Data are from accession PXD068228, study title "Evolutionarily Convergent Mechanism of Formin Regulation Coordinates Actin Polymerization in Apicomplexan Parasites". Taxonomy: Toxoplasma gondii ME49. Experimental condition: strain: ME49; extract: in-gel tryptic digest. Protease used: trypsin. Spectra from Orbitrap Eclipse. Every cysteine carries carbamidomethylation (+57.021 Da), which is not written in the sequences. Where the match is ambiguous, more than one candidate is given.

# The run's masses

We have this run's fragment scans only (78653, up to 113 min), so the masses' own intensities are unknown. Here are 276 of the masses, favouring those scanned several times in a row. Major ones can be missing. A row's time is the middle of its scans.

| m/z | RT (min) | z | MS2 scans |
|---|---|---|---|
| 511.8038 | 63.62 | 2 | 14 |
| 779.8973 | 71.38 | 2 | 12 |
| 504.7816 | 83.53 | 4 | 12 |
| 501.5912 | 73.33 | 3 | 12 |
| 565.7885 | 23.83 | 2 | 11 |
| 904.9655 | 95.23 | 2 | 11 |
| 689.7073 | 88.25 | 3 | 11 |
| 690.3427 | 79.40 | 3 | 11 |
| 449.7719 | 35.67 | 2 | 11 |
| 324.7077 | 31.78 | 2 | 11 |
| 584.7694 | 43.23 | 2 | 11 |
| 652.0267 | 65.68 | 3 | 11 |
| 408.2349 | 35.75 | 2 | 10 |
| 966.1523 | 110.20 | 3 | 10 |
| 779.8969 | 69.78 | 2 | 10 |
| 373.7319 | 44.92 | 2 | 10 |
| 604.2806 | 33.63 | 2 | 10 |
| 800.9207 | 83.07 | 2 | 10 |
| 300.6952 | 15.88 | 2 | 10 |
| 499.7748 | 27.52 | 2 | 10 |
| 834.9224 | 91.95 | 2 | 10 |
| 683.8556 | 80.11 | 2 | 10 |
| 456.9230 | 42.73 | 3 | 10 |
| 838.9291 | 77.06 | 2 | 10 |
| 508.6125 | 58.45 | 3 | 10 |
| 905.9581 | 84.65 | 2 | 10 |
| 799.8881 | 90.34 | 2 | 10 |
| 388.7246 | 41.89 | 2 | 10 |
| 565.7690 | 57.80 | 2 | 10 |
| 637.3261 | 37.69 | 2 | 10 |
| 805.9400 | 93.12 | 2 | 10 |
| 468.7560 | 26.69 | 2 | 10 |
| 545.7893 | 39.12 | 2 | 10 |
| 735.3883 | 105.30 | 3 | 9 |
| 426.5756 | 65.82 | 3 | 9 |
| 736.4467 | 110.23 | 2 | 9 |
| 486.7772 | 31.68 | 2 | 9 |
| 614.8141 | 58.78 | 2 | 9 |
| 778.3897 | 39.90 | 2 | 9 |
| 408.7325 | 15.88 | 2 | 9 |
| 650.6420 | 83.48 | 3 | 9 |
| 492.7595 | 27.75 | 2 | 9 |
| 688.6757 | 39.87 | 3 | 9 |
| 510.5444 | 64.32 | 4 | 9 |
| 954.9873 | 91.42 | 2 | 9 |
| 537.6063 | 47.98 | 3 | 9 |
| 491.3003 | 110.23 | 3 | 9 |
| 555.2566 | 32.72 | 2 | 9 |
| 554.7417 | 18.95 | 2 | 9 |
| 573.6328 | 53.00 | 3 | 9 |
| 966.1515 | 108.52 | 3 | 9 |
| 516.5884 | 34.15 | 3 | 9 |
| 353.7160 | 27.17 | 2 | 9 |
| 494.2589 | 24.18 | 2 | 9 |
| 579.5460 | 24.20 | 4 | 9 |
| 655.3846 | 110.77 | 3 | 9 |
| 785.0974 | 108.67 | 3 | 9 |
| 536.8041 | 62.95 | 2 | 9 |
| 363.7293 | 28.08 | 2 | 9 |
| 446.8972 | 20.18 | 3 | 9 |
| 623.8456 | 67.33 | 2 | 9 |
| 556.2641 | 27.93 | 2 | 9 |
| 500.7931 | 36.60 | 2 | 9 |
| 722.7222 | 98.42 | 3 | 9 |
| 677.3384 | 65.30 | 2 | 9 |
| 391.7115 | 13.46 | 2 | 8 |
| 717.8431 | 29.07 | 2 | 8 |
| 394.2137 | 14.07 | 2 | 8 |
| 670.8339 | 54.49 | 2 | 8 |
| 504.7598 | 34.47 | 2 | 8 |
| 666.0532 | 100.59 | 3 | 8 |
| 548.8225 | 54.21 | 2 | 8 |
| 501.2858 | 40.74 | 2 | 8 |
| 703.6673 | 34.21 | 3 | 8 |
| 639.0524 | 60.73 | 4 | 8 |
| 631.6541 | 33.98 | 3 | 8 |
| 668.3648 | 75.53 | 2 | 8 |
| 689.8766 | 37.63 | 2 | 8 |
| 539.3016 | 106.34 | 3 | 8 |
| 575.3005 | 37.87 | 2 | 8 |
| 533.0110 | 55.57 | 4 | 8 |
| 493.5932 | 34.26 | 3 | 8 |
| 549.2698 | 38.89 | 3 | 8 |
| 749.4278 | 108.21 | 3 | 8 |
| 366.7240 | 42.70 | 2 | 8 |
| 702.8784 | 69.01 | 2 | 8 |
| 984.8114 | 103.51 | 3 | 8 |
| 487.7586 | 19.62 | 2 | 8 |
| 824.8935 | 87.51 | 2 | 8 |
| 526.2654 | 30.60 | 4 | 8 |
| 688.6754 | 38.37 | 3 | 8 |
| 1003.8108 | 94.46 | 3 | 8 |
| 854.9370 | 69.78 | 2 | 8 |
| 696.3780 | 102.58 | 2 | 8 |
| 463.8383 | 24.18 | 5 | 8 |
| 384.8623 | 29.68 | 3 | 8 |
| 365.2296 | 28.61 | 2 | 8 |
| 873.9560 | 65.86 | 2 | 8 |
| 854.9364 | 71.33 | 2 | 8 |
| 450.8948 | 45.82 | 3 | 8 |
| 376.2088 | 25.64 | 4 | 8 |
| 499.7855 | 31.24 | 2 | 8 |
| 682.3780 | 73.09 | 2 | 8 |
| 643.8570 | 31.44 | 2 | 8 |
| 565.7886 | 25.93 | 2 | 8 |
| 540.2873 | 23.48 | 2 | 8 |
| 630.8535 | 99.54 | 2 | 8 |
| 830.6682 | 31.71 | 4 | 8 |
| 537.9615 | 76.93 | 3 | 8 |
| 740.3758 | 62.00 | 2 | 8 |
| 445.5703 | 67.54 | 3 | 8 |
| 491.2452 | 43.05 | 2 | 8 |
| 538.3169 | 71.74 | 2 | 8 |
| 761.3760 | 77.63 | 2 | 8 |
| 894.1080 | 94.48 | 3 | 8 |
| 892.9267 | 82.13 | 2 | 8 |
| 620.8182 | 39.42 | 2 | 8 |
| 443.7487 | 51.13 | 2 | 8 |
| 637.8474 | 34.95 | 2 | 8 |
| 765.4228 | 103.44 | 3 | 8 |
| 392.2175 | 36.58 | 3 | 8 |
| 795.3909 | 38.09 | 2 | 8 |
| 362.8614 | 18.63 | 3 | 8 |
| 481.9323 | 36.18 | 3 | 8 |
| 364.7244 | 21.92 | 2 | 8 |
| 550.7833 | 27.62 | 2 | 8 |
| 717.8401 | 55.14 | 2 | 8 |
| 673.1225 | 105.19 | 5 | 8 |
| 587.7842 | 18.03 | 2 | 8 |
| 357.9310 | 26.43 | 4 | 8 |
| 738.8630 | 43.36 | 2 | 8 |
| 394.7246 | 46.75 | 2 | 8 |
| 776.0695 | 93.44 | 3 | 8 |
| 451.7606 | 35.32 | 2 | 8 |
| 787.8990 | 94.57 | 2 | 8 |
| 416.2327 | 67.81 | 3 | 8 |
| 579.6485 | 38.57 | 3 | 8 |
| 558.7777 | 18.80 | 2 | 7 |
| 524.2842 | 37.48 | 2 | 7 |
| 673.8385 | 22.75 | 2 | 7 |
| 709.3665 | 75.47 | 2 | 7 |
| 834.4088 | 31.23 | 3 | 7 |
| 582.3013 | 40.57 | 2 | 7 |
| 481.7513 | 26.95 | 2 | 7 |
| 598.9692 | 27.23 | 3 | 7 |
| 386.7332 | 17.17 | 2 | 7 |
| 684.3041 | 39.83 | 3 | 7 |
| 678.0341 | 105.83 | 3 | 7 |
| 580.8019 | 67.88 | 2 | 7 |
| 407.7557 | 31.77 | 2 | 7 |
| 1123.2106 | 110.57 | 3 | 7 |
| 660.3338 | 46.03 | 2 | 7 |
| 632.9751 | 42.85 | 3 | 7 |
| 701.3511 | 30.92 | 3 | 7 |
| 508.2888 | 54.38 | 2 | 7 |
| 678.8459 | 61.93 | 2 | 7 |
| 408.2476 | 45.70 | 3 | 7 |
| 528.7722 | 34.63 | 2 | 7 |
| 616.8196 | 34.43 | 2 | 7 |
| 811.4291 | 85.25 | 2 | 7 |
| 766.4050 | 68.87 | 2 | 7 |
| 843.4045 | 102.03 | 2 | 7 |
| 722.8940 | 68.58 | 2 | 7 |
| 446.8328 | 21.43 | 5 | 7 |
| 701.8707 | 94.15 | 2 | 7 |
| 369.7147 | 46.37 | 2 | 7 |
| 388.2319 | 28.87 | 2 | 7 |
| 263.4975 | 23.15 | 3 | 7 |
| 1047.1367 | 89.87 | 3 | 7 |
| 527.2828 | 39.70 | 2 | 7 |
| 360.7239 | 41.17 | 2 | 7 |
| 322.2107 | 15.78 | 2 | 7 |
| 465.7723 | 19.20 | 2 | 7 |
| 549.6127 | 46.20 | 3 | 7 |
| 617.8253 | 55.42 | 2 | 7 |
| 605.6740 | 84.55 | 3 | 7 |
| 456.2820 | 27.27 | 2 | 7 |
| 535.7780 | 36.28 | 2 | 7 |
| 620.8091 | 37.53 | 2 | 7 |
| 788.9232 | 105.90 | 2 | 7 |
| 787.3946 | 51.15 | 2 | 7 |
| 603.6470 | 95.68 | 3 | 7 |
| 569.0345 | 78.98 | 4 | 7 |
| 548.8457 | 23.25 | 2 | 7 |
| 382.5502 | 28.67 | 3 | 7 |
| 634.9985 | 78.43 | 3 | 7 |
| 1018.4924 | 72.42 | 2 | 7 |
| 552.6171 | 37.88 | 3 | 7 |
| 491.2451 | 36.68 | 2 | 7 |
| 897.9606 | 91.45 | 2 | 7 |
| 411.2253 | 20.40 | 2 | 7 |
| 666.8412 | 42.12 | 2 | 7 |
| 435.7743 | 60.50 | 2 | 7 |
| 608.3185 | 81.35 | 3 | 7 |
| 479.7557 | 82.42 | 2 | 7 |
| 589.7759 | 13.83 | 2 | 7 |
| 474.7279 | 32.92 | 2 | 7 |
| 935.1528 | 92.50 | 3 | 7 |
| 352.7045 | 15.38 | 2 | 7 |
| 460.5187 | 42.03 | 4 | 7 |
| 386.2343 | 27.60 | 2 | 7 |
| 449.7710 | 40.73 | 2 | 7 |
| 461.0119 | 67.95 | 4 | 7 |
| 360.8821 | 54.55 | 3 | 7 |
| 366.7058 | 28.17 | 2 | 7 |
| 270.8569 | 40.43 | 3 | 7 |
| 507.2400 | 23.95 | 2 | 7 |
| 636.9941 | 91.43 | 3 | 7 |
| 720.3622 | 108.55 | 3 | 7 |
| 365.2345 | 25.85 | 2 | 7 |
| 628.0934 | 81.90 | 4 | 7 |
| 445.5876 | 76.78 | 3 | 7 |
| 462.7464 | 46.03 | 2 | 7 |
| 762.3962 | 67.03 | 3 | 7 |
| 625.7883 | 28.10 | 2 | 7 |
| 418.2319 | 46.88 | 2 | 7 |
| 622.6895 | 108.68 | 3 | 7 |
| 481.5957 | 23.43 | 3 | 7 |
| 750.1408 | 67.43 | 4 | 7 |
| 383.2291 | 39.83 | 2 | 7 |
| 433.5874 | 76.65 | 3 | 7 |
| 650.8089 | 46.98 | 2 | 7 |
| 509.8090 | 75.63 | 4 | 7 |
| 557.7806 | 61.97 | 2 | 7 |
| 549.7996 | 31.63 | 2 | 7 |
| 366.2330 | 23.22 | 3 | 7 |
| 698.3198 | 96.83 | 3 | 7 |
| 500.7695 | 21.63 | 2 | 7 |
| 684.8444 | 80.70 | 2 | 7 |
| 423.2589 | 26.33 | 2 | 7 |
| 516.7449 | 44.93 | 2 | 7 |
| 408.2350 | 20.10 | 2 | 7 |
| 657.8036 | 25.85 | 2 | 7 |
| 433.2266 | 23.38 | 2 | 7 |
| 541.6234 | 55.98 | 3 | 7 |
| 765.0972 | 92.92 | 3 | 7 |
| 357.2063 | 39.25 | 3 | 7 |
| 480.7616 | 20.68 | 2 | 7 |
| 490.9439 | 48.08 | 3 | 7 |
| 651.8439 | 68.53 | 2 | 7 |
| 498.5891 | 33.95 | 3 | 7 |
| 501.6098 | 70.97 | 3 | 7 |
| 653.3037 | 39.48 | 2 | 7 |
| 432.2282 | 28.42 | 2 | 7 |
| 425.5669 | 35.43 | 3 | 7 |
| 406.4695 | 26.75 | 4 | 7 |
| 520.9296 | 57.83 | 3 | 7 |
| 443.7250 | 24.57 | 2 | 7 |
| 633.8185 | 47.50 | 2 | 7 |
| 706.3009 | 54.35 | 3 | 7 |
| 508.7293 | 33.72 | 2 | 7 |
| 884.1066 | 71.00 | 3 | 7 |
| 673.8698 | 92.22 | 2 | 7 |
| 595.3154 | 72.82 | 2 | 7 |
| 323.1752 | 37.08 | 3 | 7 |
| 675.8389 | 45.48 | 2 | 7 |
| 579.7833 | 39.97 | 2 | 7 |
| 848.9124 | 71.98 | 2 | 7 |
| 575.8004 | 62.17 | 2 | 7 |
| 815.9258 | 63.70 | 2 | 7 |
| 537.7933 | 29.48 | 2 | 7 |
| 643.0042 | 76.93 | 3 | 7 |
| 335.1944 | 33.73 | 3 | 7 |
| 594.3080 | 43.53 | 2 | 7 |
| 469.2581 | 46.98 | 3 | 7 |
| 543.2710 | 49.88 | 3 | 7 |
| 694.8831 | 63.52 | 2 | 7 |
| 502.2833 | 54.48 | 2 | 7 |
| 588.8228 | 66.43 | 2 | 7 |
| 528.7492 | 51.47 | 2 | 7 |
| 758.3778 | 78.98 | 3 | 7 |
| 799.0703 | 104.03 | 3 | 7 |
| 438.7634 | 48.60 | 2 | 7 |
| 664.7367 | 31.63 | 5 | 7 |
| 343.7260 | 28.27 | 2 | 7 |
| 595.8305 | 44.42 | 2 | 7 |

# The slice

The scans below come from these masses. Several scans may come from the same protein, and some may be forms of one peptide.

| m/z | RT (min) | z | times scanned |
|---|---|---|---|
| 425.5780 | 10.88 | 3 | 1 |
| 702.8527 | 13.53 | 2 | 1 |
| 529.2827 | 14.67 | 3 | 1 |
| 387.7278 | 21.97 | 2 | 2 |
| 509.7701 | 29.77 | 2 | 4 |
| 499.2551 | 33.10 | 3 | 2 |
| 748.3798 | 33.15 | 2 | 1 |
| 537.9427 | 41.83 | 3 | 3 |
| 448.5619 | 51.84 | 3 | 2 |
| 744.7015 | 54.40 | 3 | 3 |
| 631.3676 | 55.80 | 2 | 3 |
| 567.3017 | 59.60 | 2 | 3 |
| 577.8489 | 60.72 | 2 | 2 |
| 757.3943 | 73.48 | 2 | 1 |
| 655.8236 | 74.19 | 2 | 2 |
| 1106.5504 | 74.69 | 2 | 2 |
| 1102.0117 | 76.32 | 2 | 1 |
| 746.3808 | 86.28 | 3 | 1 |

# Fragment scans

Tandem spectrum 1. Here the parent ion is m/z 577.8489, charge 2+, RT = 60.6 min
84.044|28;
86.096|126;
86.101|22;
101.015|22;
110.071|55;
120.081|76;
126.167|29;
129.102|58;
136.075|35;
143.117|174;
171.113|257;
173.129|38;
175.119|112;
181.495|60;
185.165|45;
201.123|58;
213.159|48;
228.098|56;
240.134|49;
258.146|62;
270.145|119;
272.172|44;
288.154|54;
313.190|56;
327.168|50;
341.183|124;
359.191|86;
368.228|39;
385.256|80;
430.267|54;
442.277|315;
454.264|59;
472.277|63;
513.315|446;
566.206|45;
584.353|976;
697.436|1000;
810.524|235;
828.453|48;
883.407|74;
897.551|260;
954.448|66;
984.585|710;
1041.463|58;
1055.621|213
Identified fragments: immonium L/I at 86.096, a2 at 143.117, b2 at 171.113, SL-28 internal at 173.129, y1 at 175.119, SL internal at 201.123, b3-18 at 240.134, b3 at 258.146, SSL-18 internal at 270.145, SSL internal at 288.154, b4-18 at 327.168, ASSL internal at 359.191, y3-17 at 368.228, y3 at 385.256, y4 at 442.277, y5 at 513.315, y6 at 584.353, y7 at 697.436, y8 at 810.524, y9 at 897.551, y10 at 984.585, y11 at 1055.621
Call: VASSLLAAGPIR (99%)

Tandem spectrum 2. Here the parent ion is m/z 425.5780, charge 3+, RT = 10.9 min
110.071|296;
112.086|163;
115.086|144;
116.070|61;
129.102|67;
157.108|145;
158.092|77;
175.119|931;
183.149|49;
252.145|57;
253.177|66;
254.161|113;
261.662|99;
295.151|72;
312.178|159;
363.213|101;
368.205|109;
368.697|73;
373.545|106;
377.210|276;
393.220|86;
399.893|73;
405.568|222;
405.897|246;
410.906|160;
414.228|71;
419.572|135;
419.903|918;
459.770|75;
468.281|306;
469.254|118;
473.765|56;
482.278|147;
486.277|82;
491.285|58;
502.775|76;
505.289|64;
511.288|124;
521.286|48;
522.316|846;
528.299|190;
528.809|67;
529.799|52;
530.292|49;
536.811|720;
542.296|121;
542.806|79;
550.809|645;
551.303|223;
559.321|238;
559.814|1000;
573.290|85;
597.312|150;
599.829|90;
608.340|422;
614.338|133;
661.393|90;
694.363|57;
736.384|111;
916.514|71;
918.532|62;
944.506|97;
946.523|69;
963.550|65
Identified fragments: immonium H at 110.071, immonium R-17 at 112.086, y1-18 at 157.108, y1-17 at 158.092, y1 at 175.119, b2 at 254.161, y4^2 at 261.662, y2-17 at 295.151, y2 at 312.178, b3 at 368.205, b6-17^2 at 368.697, y9^3 at 373.545, b6^2 at 377.210, precursor-18^3 at 419.572, precursor-17^3 at 419.903, b4 at 469.254, b8-17^2 at 473.765, b8^2 at 482.278, y8-17^2 at 502.775, y4-17 at 505.289, y8^2 at 511.288, y4 at 522.316, b9-17^2 at 542.296, b9^2 at 550.809, y9-17^2 at 551.303, y9^2 at 559.814, b5 at 597.312, y5-17 at 661.393, PNTQRP internal at 694.363, b6-17 at 736.384, b8-17 at 946.523, b8 at 963.550
Call: RPNTQRPIHR (99%)

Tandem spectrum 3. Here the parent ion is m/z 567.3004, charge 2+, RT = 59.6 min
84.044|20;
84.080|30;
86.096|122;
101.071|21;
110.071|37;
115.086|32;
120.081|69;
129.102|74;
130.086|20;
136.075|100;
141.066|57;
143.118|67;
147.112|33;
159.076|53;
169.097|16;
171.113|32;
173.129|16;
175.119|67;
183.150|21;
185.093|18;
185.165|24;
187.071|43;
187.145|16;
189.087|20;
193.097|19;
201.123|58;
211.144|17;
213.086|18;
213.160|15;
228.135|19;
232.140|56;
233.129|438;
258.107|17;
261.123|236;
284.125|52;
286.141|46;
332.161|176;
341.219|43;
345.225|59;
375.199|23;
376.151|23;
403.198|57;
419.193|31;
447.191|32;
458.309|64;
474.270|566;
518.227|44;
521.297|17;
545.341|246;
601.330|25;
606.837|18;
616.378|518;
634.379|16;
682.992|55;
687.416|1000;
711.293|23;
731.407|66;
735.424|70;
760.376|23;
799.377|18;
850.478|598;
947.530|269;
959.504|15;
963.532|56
Identified fragments: immonium L/I at 86.096, immonium Y at 136.075, LG-28 internal at 143.118, a2 at 159.076, LG internal at 171.113, SL-28 internal at 173.129, y1 at 175.119, DP-28 internal at 185.093, b2 at 187.071, SL internal at 201.123, DP internal at 213.086, y2 at 232.140, PY-28 internal at 233.129, PY internal at 261.123, b3 at 284.125, PYA internal at 332.161, y3 at 345.225, DPY internal at 376.151, PYAA internal at 403.198, a4 at 419.193, b4 at 447.191, y4 at 458.309, y9^2 at 474.270, b5 at 518.227, y5 at 545.341, y6 at 616.378, y7 at 687.416, y8 at 850.478, y9 at 947.530
Call: ADPYAASLLGR (99%)

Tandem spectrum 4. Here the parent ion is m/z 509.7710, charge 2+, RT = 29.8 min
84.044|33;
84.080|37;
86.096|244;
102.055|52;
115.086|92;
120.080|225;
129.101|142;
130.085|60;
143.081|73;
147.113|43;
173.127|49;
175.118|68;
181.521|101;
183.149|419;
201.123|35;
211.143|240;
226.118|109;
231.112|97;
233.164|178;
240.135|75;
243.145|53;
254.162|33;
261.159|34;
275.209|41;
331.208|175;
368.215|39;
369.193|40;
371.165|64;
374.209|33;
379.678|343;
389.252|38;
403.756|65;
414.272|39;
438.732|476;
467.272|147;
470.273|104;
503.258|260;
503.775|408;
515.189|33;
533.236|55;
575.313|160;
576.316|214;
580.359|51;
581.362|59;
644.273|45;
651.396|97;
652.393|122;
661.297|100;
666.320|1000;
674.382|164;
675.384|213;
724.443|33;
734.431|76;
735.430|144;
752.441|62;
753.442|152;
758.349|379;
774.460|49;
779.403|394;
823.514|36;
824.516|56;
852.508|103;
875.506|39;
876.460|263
Identified fragments: immonium L/I at 86.096, a2 at 115.086, b2 at 143.081, y1 at 175.118, b3 at 240.135, y3 at 331.208, PLY internal at 374.209, y8^2 at 438.732, y5 at 503.258, y6 at 666.320, y7 at 779.403, y8 at 876.460
Call: AAPLYGDGVR (99%)
Apparently also in the isolation window: RPNVLATVVGENKK (3+), giving y1 at 147.113, b2 at 254.162, y2 at 275.209, y3 at 389.252, b4 at 467.272, y5 at 575.313, b5 at 580.359, b6 at 651.396, y6 at 674.382, b7 at 752.441

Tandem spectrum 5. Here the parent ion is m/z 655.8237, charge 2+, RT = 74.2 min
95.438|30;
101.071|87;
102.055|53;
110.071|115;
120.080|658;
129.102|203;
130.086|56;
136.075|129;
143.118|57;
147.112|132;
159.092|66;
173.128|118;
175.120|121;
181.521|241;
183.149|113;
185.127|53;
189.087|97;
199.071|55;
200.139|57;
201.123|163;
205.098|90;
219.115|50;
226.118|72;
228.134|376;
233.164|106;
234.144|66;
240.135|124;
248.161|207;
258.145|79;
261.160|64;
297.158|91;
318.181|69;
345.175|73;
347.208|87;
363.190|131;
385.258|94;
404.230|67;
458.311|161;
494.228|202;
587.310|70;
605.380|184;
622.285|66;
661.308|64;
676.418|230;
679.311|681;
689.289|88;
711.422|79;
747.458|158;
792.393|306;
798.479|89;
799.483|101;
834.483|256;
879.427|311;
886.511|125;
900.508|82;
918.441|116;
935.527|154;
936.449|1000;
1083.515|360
Identified fragments: immonium Q at 101.071, immonium F at 120.080, y1-18 at 129.102, y1-17 at 130.086, y1 at 147.112, SL-28 internal at 173.128, a3 at 200.139, SL internal at 201.123, FG internal at 205.098, b3 at 228.134, LF-28 internal at 233.164, GSL-18 internal at 240.135, y2 at 248.161, GSL internal at 258.145, LF internal at 261.160, GLF internal at 318.181, y3-18 at 345.175, y3 at 363.190, y4 at 494.228, y5 at 622.285, y6 at 679.311, y7 at 792.393, y8 at 879.427, y9-18 at 918.441, y9 at 936.449, y10 at 1083.515
Call: GGLFGSLGQMDTK (99%)

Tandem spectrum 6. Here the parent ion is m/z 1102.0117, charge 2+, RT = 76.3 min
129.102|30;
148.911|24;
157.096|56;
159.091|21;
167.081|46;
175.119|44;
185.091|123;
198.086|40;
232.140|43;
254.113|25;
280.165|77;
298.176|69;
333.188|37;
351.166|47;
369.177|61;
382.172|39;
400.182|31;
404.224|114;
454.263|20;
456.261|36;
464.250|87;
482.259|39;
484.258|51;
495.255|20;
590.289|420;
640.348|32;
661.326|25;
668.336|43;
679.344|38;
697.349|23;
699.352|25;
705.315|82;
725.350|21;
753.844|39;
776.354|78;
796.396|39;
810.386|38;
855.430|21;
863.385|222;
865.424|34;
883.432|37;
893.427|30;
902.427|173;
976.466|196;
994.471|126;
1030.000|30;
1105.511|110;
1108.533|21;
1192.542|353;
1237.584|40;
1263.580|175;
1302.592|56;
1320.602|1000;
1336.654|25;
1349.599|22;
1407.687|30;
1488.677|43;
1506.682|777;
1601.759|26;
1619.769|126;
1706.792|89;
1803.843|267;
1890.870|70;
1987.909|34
Identified fragments: PS-28 internal at 157.096, immonium W at 159.091, PS-18 internal at 167.081, y1 at 175.119, PS internal at 185.091, b3-18 at 198.086, y2 at 232.140, PSL-18 internal at 280.165, PSL internal at 298.176, y3 at 333.188, PSPS internal at 369.177, b5-18 at 382.172, b5 at 400.182, y4 at 404.224, PSPSL internal at 482.259, PSLW internal at 484.258, y6 at 590.289, PSPSLW internal at 668.336, b8-18 at 679.344, b8 at 697.349, y7 at 705.315, y15^2 at 753.844, y8 at 776.354, y16^2 at 810.386, a9 at 855.430, y9 at 863.385, b9-18 at 865.424, b9 at 883.432, y18-18^2 at 893.427, y18^2 at 902.427, y10 at 976.466, y20^2 at 994.471, y11 at 1105.511, y12 at 1192.542, y13 at 1263.580, y14-18 at 1302.592, y14 at 1320.602, y15-18 at 1488.677, y15 at 1506.682, y16-18 at 1601.759, y16 at 1619.769, y17 at 1706.792, y18 at 1803.843, y19 at 1890.870
Call: GSAPSPSLWGASELSADGEATGR (90%)

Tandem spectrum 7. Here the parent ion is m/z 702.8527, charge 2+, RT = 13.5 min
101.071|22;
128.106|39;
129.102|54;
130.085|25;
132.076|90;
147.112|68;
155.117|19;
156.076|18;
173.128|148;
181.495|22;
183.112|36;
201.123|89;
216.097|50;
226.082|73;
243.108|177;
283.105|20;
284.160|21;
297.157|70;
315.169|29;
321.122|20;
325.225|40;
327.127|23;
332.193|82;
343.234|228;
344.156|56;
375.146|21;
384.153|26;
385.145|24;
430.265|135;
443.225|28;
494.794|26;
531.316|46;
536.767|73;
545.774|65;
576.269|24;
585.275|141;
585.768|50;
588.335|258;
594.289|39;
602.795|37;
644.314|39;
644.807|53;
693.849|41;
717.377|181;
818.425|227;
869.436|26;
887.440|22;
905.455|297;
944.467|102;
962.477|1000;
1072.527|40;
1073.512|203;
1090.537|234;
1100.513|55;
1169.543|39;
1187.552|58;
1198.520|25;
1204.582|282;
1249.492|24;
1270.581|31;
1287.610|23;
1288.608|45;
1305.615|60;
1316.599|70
Identified fragments: immonium Q at 101.071, y1-18 at 129.102, y1-17 at 130.085, y1 at 147.112, a2 at 173.128, b2-18 at 183.112, b2 at 201.123, TN internal at 216.097, NQ internal at 243.108, SPV internal at 284.160, b3-18 at 297.157, b3 at 315.169, y3-18 at 325.225, y3 at 343.234, TNQ internal at 344.156, y4 at 430.265, b4 at 443.225, y5 at 531.316, y11-18^2 at 536.767, y11^2 at 545.774, y6 at 588.335, y12^2 at 602.795, y13-18^2 at 644.314, y13-17^2 at 644.807, precursor-18^2 at 693.849, y7 at 717.377, y8 at 818.425, y9-18 at 887.440, y9 at 905.455, y10-18 at 944.467, y10 at 962.477, y11-18 at 1072.527, y11-17 at 1073.512, y11 at 1090.537, y12-17 at 1187.552, y12 at 1204.582, y13-18 at 1287.610, y13-17 at 1288.608, y13 at 1305.615
Call: VTNQGSTEGTSPVK (99%)

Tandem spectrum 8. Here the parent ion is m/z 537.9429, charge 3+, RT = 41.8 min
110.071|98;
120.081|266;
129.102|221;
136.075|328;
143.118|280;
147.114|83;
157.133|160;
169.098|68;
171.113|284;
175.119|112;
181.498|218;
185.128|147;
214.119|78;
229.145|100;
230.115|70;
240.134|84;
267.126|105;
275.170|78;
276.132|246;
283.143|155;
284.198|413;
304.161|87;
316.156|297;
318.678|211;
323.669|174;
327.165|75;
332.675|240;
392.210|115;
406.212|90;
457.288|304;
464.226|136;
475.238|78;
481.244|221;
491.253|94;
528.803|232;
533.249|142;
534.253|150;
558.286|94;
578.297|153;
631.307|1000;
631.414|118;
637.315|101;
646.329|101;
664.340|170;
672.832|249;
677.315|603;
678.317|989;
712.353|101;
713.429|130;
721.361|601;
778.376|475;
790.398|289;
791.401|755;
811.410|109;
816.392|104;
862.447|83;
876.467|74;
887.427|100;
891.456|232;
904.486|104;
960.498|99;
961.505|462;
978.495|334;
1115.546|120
Identified fragments: immonium H at 110.071, immonium F at 120.081, a2 at 143.118, b2 at 171.113, y1 at 175.119, AAS internal at 230.115, APA internal at 240.134, y2 at 304.161, y5^2 at 316.156, PAAS internal at 327.165, PAASH internal at 464.226, y8-17^2 at 481.244, b10^2 at 491.253, y4 at 534.253, y9^2 at 558.286, y5 at 631.307, y11^2 at 637.315, y12^2 at 672.832, y13-18^2 at 712.353, b8 at 721.361, y6 at 778.376, y7 at 891.456, y8 at 978.495, y9 at 1115.546
Call: VAPAASHSLFPTEER (99%)
Apparently also in the isolation window: LGLLGESEQK (2+), giving y1 at 147.114, y2 at 275.170, b3 at 284.198, y6 at 677.315, y7 at 790.398, y9 at 960.498

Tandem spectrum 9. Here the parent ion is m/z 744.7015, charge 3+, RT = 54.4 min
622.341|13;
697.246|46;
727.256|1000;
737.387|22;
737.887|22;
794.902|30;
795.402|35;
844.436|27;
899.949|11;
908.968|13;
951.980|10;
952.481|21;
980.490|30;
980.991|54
Identified fragments: y11^2 at 622.341, y13^2 at 737.387, y13^2 isotope at 737.887, y14^2 at 794.902, y14^2 isotope at 795.402, y15^2 at 844.436, y16-17^2 at 899.949, y17^2 at 951.980, y17^2 isotope at 952.481, y18^2 at 980.490, y18^2 isotope at 980.991
Call: SGQGSQVDTEGVVSVQDDLRR (90%)

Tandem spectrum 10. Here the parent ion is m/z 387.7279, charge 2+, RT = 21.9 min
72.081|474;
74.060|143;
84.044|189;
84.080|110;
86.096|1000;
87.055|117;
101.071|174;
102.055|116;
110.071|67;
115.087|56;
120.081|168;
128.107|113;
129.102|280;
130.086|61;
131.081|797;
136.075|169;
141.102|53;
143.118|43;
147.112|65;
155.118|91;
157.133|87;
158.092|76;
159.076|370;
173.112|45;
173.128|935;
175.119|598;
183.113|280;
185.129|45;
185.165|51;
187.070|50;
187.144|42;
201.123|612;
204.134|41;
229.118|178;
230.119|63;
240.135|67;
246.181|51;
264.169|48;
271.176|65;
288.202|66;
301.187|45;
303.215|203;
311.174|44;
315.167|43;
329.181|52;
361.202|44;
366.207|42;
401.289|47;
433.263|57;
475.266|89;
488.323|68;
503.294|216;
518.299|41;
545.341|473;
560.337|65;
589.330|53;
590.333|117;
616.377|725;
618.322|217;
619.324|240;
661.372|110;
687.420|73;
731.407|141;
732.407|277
Identified fragments: immonium L/I at 86.096, a2 at 131.081, y1-17 at 158.092, b2 at 159.076, y1 at 175.119, y5-18^2 at 264.169, y2-17 at 271.176, y2 at 288.202, AGSL internal at 329.181, y3 at 401.289, y4 at 488.323, y5 at 545.341, y6 at 616.377, y7 at 687.420
Call: SAAGSLLR (99%)

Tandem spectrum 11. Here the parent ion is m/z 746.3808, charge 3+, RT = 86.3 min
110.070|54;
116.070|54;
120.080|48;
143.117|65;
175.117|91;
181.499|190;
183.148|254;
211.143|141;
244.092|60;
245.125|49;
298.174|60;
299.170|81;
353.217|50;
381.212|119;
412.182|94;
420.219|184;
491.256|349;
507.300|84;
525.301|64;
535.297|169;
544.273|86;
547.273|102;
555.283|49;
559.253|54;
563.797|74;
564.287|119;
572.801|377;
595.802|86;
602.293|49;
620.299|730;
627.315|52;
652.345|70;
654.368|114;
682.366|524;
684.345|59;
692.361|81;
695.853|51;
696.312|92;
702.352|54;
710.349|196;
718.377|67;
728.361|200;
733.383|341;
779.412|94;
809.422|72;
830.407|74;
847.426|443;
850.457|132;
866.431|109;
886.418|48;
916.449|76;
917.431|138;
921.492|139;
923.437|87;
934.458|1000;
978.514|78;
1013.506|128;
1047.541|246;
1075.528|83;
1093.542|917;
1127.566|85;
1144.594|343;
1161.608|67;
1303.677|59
Identified fragments: immonium H at 110.070, immonium F at 120.080, a2 at 143.117, y1 at 175.117, PL-28 internal at 183.148, PL internal at 211.143, AGD internal at 244.092, y2-17 at 245.125, PLS internal at 298.174, b3 at 299.170, b4-17 at 381.212, PAAGD internal at 412.182, y4 at 420.219, y5 at 491.256, a5 at 507.300, PLSNL internal at 525.301, b5 at 535.297, b11^2 at 547.273, y11-18^2 at 563.797, y11-17^2 at 564.287, y11^2 at 572.801, b12^2 at 595.802, y6-18 at 602.293, y6 at 620.299, b13^2 at 652.345, a6 at 654.368, b6 at 682.366, b14^2 at 695.853, y7 at 733.383, b7 at 779.412, b16^2 at 809.422, y8 at 847.426, b8 at 850.457, y9-18 at 916.449, y9-17 at 917.431, b9 at 921.492, y9 at 934.458, b10 at 978.514, y10 at 1047.541, b11-18 at 1075.528, b11 at 1093.542, y11-17 at 1127.566, y11 at 1144.594, b13 at 1303.677
Call: GLQVHFPAAGDPLSNLEASASR (99%)

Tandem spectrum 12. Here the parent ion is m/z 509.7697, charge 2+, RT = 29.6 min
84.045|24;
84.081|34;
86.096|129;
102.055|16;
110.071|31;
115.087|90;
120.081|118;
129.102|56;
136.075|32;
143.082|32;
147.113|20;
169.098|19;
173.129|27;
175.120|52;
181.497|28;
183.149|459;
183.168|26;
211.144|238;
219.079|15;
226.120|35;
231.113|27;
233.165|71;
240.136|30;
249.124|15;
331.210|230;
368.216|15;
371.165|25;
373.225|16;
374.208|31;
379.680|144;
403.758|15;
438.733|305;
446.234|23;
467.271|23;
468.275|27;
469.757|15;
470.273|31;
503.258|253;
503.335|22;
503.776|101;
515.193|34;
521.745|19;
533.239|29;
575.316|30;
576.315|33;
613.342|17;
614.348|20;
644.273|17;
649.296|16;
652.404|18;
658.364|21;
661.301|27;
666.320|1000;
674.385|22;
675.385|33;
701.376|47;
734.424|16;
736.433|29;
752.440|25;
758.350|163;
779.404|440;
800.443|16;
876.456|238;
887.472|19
The same precursor as scan 4 and at about the same time. The peaks in common include that scan's b3, y1, y3, y5, y6, y7, y8 and y8^2.
Identified fragments: immonium L/I at 86.096, a2 at 115.087, immonium Y at 136.075, b2 at 143.082, AP internal at 169.098, y1 at 175.120, PL-28 internal at 183.149, PL internal at 211.144, b3 at 240.136, y3 at 331.210, PLY internal at 374.208, y8^2 at 438.733, y4 at 446.234, y5 at 503.258, y6-17 at 649.296, y6 at 666.320, y7 at 779.404, y8 at 876.456
Call: AAPLYGDGVR (99%)
Apparently also in the isolation window: RPNVLATVVGENKK (3+), giving y1 at 147.113, b4 at 467.271, y5 at 575.316, y6 at 674.385, b7 at 752.440

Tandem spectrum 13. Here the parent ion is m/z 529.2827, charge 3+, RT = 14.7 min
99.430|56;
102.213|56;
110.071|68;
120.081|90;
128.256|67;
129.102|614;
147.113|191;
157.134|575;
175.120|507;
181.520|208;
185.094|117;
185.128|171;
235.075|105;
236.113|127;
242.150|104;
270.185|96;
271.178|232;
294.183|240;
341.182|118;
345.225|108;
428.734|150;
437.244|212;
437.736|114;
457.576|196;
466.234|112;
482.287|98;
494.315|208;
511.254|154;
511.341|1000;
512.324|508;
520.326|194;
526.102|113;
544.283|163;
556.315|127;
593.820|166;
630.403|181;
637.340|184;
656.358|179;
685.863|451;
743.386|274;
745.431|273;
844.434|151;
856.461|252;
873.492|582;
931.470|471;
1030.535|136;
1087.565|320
Identified fragments: immonium H at 110.071, y1 at 175.120, y3 at 345.225, y14^3 at 457.576, y9^2 at 466.234, y4 at 482.287, y11^2 at 544.283, b6 at 556.315, y12^2 at 593.820, y13^2 at 637.340, y6 at 656.358, y14^2 at 685.863, y7 at 743.386, y8 at 844.434, y9 at 931.470, y10 at 1030.535, y11 at 1087.565
Call: KSPSVGVSTSSSHAVR (99%)

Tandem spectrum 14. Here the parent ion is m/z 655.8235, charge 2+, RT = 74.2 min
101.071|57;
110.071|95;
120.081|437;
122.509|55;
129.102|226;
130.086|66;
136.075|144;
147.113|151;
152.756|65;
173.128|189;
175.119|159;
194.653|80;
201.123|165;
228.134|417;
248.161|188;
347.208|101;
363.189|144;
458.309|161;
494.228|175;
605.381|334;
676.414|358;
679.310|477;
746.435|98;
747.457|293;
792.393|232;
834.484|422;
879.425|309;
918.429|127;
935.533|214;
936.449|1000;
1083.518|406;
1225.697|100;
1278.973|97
Same precursor as scan 5 and at about the same time. Shared peaks include that scan's y2, y3, y4, y6, y7, y8, y9 and y10.
Identified fragments: immonium Q at 101.071, immonium F at 120.081, y1-18 at 129.102, y1-17 at 130.086, y1 at 147.113, SL-28 internal at 173.128, SL internal at 201.123, b3 at 228.134, y2 at 248.161, y3 at 363.189, y4 at 494.228, y6 at 679.310, y7 at 792.393, y8 at 879.425, y9-18 at 918.429, y9 at 936.449, y10 at 1083.518
Call: GGLFGSLGQMDTK (99%)

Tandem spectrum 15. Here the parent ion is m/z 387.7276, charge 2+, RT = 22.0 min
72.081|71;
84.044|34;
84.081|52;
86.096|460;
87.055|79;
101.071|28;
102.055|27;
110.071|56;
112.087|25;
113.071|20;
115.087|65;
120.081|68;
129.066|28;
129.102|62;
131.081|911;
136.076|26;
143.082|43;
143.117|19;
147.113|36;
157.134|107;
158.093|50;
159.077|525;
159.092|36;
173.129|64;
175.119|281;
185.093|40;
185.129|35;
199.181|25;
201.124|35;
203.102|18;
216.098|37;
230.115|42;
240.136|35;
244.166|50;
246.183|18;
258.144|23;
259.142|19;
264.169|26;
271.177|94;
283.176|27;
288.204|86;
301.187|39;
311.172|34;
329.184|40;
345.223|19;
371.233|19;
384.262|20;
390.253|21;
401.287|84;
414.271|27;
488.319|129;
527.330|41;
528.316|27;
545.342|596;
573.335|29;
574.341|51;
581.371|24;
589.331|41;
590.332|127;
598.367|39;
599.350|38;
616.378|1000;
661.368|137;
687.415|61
The same precursor as scan 10 and at about the same time. Shared peaks include that scan's b2, y1, y2, y3, y4, y5, y6 and y7.
Identified fragments: immonium L/I at 86.096, AG-28 internal at 101.071, immonium R-17 at 112.087, AA-28 internal at 115.087, AG internal at 129.066, a2 at 131.081, AA internal at 143.082, y1-17 at 158.093, b2 at 159.077, SL-28 internal at 173.129, y1 at 175.119, SL internal at 201.124, AGS internal at 216.098, b3 at 230.115, GSL-18 internal at 240.136, GSL internal at 258.144, y5-18^2 at 264.169, y2-17 at 271.177, y2 at 288.204, AGSL internal at 329.184, y3-17 at 384.262, y3 at 401.287, y4 at 488.319, y5-18 at 527.330, y5-17 at 528.316, y5 at 545.342, y6-18 at 598.367, y6-17 at 599.350, y6 at 616.378, y7 at 687.415
Call: SAAGSLLR (99%)

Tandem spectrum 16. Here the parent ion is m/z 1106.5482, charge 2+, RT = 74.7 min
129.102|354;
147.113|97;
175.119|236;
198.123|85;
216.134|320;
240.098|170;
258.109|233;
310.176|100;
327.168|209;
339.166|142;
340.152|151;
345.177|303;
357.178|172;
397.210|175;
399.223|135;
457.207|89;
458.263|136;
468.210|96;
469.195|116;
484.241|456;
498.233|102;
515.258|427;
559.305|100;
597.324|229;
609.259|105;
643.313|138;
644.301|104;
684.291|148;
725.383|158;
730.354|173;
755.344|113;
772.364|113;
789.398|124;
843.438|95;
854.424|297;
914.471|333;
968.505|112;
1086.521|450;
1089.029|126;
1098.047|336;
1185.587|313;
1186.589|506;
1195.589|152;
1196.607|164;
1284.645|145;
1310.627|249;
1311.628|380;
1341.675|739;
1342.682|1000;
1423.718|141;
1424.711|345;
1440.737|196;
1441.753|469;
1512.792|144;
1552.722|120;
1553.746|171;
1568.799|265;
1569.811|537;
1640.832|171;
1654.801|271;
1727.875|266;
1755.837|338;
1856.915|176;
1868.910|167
Identified fragments: y1 at 175.119, b2-18 at 240.098, b2 at 258.109, b3-18 at 339.166, b3-17 at 340.152, b3 at 357.178, b4-18 at 468.210, b4-17 at 469.195, y4-17 at 498.233, y4 at 515.258, y6 at 643.313, b6 at 644.301, b7-17 at 684.291, y7 at 730.354, y8 at 843.438, y9 at 914.471, y11 at 1086.521, precursor-17^2 at 1098.047, y12 at 1185.587, y13 at 1284.645, y14 at 1341.675, y14 isotope at 1342.682, y15-17 at 1423.718, y15 at 1440.737, y17 at 1568.799
Call: QEVESAGAVGVVGDALSGAPQDR (99%)

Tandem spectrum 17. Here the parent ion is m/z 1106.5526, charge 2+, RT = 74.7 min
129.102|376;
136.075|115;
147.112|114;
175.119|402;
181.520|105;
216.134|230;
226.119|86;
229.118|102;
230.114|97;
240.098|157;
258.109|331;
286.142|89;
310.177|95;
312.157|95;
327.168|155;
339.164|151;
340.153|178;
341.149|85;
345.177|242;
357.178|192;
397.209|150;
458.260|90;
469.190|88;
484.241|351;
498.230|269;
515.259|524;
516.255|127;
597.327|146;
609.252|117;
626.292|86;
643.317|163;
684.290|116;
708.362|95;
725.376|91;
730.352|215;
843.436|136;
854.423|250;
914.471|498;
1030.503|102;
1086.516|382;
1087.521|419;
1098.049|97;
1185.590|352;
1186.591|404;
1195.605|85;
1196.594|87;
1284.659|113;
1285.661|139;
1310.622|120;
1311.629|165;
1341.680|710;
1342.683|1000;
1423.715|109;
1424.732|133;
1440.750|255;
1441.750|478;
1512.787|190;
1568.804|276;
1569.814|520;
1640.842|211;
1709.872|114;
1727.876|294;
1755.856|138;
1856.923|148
Same precursor as scan 16 and at about the same time. The peaks in common include scan 16's y8, y9, y11, y12, y13, y14, y15 and y17.
Identified fragments: y1 at 175.119, PQ internal at 226.119, EV internal at 229.118, a2 at 230.114, b2-18 at 240.098, b2 at 258.109, b3-18 at 339.164, b3-17 at 340.153, PQD internal at 341.149, b3 at 357.178, b4-17 at 469.190, y4-17 at 498.230, y4 at 515.259, y6-17 at 626.292, y6 at 643.317, b7-17 at 684.290, y7 at 730.352, y8 at 843.436, y9 at 914.471, y11 at 1086.516, y11 isotope at 1087.521, y12 at 1185.590, y12 isotope at 1186.591, y13 at 1284.659, y13 isotope at 1285.661, y14 at 1341.680, y14 isotope at 1342.683, y15-17 at 1423.715, y15 at 1440.750, y17 at 1568.804, y17 isotope at 1569.814
Call: QEVESAGAVGVVGDALSGAPQDR (90%)

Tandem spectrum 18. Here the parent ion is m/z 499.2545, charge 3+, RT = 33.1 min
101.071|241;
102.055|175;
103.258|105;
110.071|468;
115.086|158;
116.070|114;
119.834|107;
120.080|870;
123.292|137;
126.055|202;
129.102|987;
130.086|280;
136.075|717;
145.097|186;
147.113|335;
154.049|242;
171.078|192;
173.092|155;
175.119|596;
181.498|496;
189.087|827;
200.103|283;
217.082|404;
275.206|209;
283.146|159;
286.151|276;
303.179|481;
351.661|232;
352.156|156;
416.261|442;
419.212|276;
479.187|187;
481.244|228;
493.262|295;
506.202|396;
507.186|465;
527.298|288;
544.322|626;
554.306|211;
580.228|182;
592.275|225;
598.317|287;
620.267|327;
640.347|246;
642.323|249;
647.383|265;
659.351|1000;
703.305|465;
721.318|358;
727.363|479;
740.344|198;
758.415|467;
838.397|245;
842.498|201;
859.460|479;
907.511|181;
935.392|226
Identified fragments: a1 at 101.071, immonium E at 102.055, immonium H at 110.071, y1 at 175.119, y2-17 at 286.151, y2 at 303.179, y3 at 416.261, b7^2 at 419.212, EHLT internal at 481.244, b4-18 at 506.202, b4-17 at 507.186, y4-17 at 527.298, y4 at 544.322, b5-17 at 620.267, y5-17 at 642.323, y5 at 659.351, b6-17 at 721.318, y6 at 758.415, y7 at 859.460
Call: QEEHLTVDQLQR (99%)

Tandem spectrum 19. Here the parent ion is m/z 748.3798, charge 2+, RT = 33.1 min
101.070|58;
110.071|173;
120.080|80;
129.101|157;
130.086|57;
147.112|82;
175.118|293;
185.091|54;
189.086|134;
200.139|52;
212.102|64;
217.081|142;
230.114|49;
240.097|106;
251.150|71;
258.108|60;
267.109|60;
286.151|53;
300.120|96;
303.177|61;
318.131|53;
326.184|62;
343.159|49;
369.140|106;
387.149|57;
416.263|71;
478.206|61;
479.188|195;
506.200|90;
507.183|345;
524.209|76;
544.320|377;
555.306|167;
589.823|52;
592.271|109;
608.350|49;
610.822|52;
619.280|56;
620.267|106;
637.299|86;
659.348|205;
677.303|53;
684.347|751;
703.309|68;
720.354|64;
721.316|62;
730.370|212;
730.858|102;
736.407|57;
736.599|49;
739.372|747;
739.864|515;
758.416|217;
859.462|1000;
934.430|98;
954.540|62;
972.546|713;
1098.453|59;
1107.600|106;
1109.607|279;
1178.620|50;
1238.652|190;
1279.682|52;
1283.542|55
The same neutral mass as scan 18, at another charge and at about the same time. The peaks in common include scan 18's y1, y2, y3, y4, y5, y6 and y7.
Identified fragments: a1 at 101.070, immonium H at 110.071, y1 at 175.118, a2 at 230.114, b2-18 at 240.097, HL internal at 251.150, b2 at 258.108, EH internal at 267.109, y2-17 at 286.151, y2 at 303.177, VDQ internal at 343.159, b3-18 at 369.140, b3 at 387.149, y3 at 416.263, b4-18 at 506.200, b4-17 at 507.183, b4 at 524.209, y4 at 544.320, y9^2 at 555.306, y10-18^2 at 610.822, b5-18 at 619.280, b5-17 at 620.267, b5 at 637.299, y5 at 659.348, y11^2 at 684.347, b6-17 at 721.316, precursor-18^2 at 739.372, precursor-17^2 at 739.864, y6 at 758.416, y7 at 859.462, b8-18 at 934.430, y8-18 at 954.540, y8 at 972.546, y9 at 1109.607, y10 at 1238.652
Call: QEEHLTVDQLQR (99%)

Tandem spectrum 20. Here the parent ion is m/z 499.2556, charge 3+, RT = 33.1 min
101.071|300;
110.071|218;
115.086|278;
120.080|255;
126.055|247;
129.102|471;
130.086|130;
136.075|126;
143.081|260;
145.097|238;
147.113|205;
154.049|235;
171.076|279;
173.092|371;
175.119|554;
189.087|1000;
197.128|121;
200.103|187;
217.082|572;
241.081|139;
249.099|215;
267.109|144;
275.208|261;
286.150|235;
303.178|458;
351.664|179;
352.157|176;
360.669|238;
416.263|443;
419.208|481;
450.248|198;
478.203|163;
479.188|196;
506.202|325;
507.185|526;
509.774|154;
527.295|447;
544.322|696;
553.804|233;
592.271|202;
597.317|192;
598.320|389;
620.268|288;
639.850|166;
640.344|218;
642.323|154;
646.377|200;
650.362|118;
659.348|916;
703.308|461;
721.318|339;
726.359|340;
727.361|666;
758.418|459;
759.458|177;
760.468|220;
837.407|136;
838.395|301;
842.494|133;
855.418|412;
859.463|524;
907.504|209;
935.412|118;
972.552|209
The same neutral mass as scan 19, in a different charge state and at about the same time. The peaks in common include scan 19's y1, y2, y3, y4, y5, y6, y7 and y8.
Identified fragments: a1 at 101.071, immonium H at 110.071, y1 at 175.119, b2-17 at 241.081, EH-18 internal at 249.099, EH internal at 267.109, y2-17 at 286.150, y2 at 303.178, b6-18^2 at 360.669, y3 at 416.263, b7^2 at 419.208, b4-18 at 506.202, b4-17 at 507.185, y4-17 at 527.295, y4 at 544.322, b5-17 at 620.268, y5-17 at 642.323, y5 at 659.348, b6-17 at 721.318, y6 at 758.418, b7 at 837.407, y7 at 859.463, b8-17 at 935.412, y8 at 972.552
Call: QEEHLTVDQLQR (99%)

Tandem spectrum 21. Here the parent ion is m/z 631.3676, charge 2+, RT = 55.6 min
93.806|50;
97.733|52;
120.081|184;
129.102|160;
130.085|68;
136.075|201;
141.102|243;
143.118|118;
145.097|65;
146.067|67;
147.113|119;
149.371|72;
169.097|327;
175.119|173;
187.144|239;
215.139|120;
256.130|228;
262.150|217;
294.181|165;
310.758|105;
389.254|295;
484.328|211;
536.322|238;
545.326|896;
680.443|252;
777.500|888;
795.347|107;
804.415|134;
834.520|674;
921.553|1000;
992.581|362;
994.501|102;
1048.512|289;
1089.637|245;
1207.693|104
Identified fragments: PA-28 internal at 141.102, a2 at 145.097, PA internal at 169.097, y1 at 175.119, PAS internal at 256.130, PPV internal at 294.181, y7^2 at 389.254, y4 at 484.328, y11-18^2 at 536.322, y11^2 at 545.326, y6 at 680.443, y7 at 777.500, y8 at 834.520, y9 at 921.553, y10 at 992.581, y11 at 1089.637
Call: ATPASGPPVPVLR (99%)

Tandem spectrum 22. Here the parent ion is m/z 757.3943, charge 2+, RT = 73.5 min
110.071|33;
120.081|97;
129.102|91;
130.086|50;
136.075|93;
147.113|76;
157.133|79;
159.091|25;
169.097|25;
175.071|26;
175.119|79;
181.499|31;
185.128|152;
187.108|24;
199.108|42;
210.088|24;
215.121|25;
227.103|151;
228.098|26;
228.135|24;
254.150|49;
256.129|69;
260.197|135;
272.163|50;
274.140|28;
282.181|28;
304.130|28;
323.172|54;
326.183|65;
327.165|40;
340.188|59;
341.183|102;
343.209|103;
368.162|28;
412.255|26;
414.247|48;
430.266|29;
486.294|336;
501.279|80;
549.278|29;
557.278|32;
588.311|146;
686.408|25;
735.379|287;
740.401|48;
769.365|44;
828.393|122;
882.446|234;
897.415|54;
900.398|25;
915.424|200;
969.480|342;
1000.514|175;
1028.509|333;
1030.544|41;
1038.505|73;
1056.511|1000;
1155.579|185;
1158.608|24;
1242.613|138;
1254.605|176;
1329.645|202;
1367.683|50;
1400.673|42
Identified fragments: immonium F at 120.081, a2 at 157.133, AP internal at 169.097, SS internal at 175.071, y1 at 175.119, b2 at 185.128, SV internal at 187.108, b3-18 at 254.150, SAP internal at 256.129, b3 at 272.163, SSV internal at 274.140, y3-17 at 326.183, SAPA internal at 327.165, b4-18 at 341.183, y3 at 343.209, y4 at 414.247, y5 at 501.279, y6 at 588.311, y7 at 735.379, y8 at 882.446, y9 at 969.480, y10-18 at 1038.505, y10 at 1056.511, y11 at 1155.579, y12 at 1242.613, y13 at 1329.645, y14 at 1400.673
Call: LASSVSSFFSSAPAR (90%)

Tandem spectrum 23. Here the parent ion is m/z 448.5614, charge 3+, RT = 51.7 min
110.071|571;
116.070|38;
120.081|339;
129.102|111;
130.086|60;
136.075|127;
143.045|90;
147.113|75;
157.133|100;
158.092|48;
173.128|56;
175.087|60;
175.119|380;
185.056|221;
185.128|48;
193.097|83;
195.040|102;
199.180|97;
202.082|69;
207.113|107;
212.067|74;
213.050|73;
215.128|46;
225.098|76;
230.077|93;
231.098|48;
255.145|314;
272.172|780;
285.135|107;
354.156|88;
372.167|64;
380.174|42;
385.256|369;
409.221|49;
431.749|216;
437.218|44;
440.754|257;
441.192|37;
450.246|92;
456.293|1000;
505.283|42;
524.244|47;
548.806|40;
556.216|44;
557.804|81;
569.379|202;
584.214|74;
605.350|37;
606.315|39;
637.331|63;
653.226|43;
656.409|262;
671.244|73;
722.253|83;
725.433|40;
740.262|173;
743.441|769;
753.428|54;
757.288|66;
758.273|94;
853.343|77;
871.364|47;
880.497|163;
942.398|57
Identified fragments: immonium H at 110.071, immonium F at 120.081, LA-28 internal at 157.133, y1-17 at 158.092, y1 at 175.119, LA internal at 185.128, a2 at 202.082, b2-18 at 212.067, b2-17 at 213.050, HS internal at 225.098, b2 at 230.077, y2-17 at 255.145, y2 at 272.172, FH internal at 285.135, SFH-18 internal at 354.156, SFH internal at 372.167, y3 at 385.256, y8-18^2 at 431.749, y8^2 at 440.754, y4 at 456.293, y9-18^2 at 505.283, y10^2 at 557.804, y5 at 569.379, b5-17 at 584.214, y11-17^2 at 606.315, y6 at 656.409, b6-17 at 671.244, y7-18 at 725.433, y7 at 743.441, b7-18 at 757.288, b7-17 at 758.273, b8-17 at 871.364, y8 at 880.497, b9-17 at 942.398
Call: DNSFHSSLALPR (99%)

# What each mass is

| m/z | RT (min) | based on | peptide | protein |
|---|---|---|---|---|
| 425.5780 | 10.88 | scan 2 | RPNTQRPIHR | Uncharacterized protein (S8GE26) |
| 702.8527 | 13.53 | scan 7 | VTNQGSTEGTSPVK | Uncharacterized protein (S8GE26) |
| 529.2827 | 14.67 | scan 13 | KSPSVGVSTSSSHAVR | Uncharacterized protein (S8GE26) |
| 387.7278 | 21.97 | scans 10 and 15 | SAAGSLLR | Uncharacterized protein (S8GE26) |
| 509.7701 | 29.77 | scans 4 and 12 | AAPLYGDGVR | Uncharacterized protein (S8GE26) |
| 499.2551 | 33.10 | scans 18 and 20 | QEEHLTVDQLQR | Uncharacterized protein (S8GE26) |
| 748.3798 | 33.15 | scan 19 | QEEHLTVDQLQR | Uncharacterized protein (S8GE26) |
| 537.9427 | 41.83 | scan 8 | VAPAASHSLFPTEER | Uncharacterized protein (S8GE26) |
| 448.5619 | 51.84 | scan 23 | DNSFHSSLALPR | Uncharacterized protein (S8GE26) |
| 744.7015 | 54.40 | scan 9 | SGQGSQVDTEGVVSVQDDLRR | Uncharacterized protein (S8GE26) |
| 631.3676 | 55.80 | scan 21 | ATPASGPPVPVLR | Uncharacterized protein (S8GE26) |
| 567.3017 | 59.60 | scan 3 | ADPYAASLLGR | Uncharacterized protein (S8GE26) |
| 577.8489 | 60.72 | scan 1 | VASSLLAAGPIR | Uncharacterized protein (S8GE26) |
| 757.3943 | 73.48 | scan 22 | LASSVSSFFSSAPAR | Uncharacterized protein (S8GE26) |
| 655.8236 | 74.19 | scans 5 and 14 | GGLFGSLGQMDTK | Uncharacterized protein (S8GE26) |
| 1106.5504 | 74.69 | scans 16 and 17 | QEVESAGAVGVVGDALSGAPQDR | Uncharacterized protein (S8GE26) |
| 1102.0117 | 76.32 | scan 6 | GSAPSPSLWGASELSADGEATGR | Uncharacterized protein (S8GE26) |
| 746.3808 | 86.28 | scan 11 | GLQVHFPAAGDPLSNLEASASR | Uncharacterized protein (S8GE26) |

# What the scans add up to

- Scans 1, 2, 3, 4, 5, 6, 7, 8, 9, 10, 11, 12, 13, 14, 15, 16, 17, 18, 19, 20, 21, 22 and 23: 17 peptides of Uncharacterized protein (TGME49_203780, S8GE26). These scans cover residues 22-42, 47-77, 83-105, 132-143, 227-258, 332-358, 366-378, 387-406, 426-448, 454-474 and 527-553 of its 1475 residues.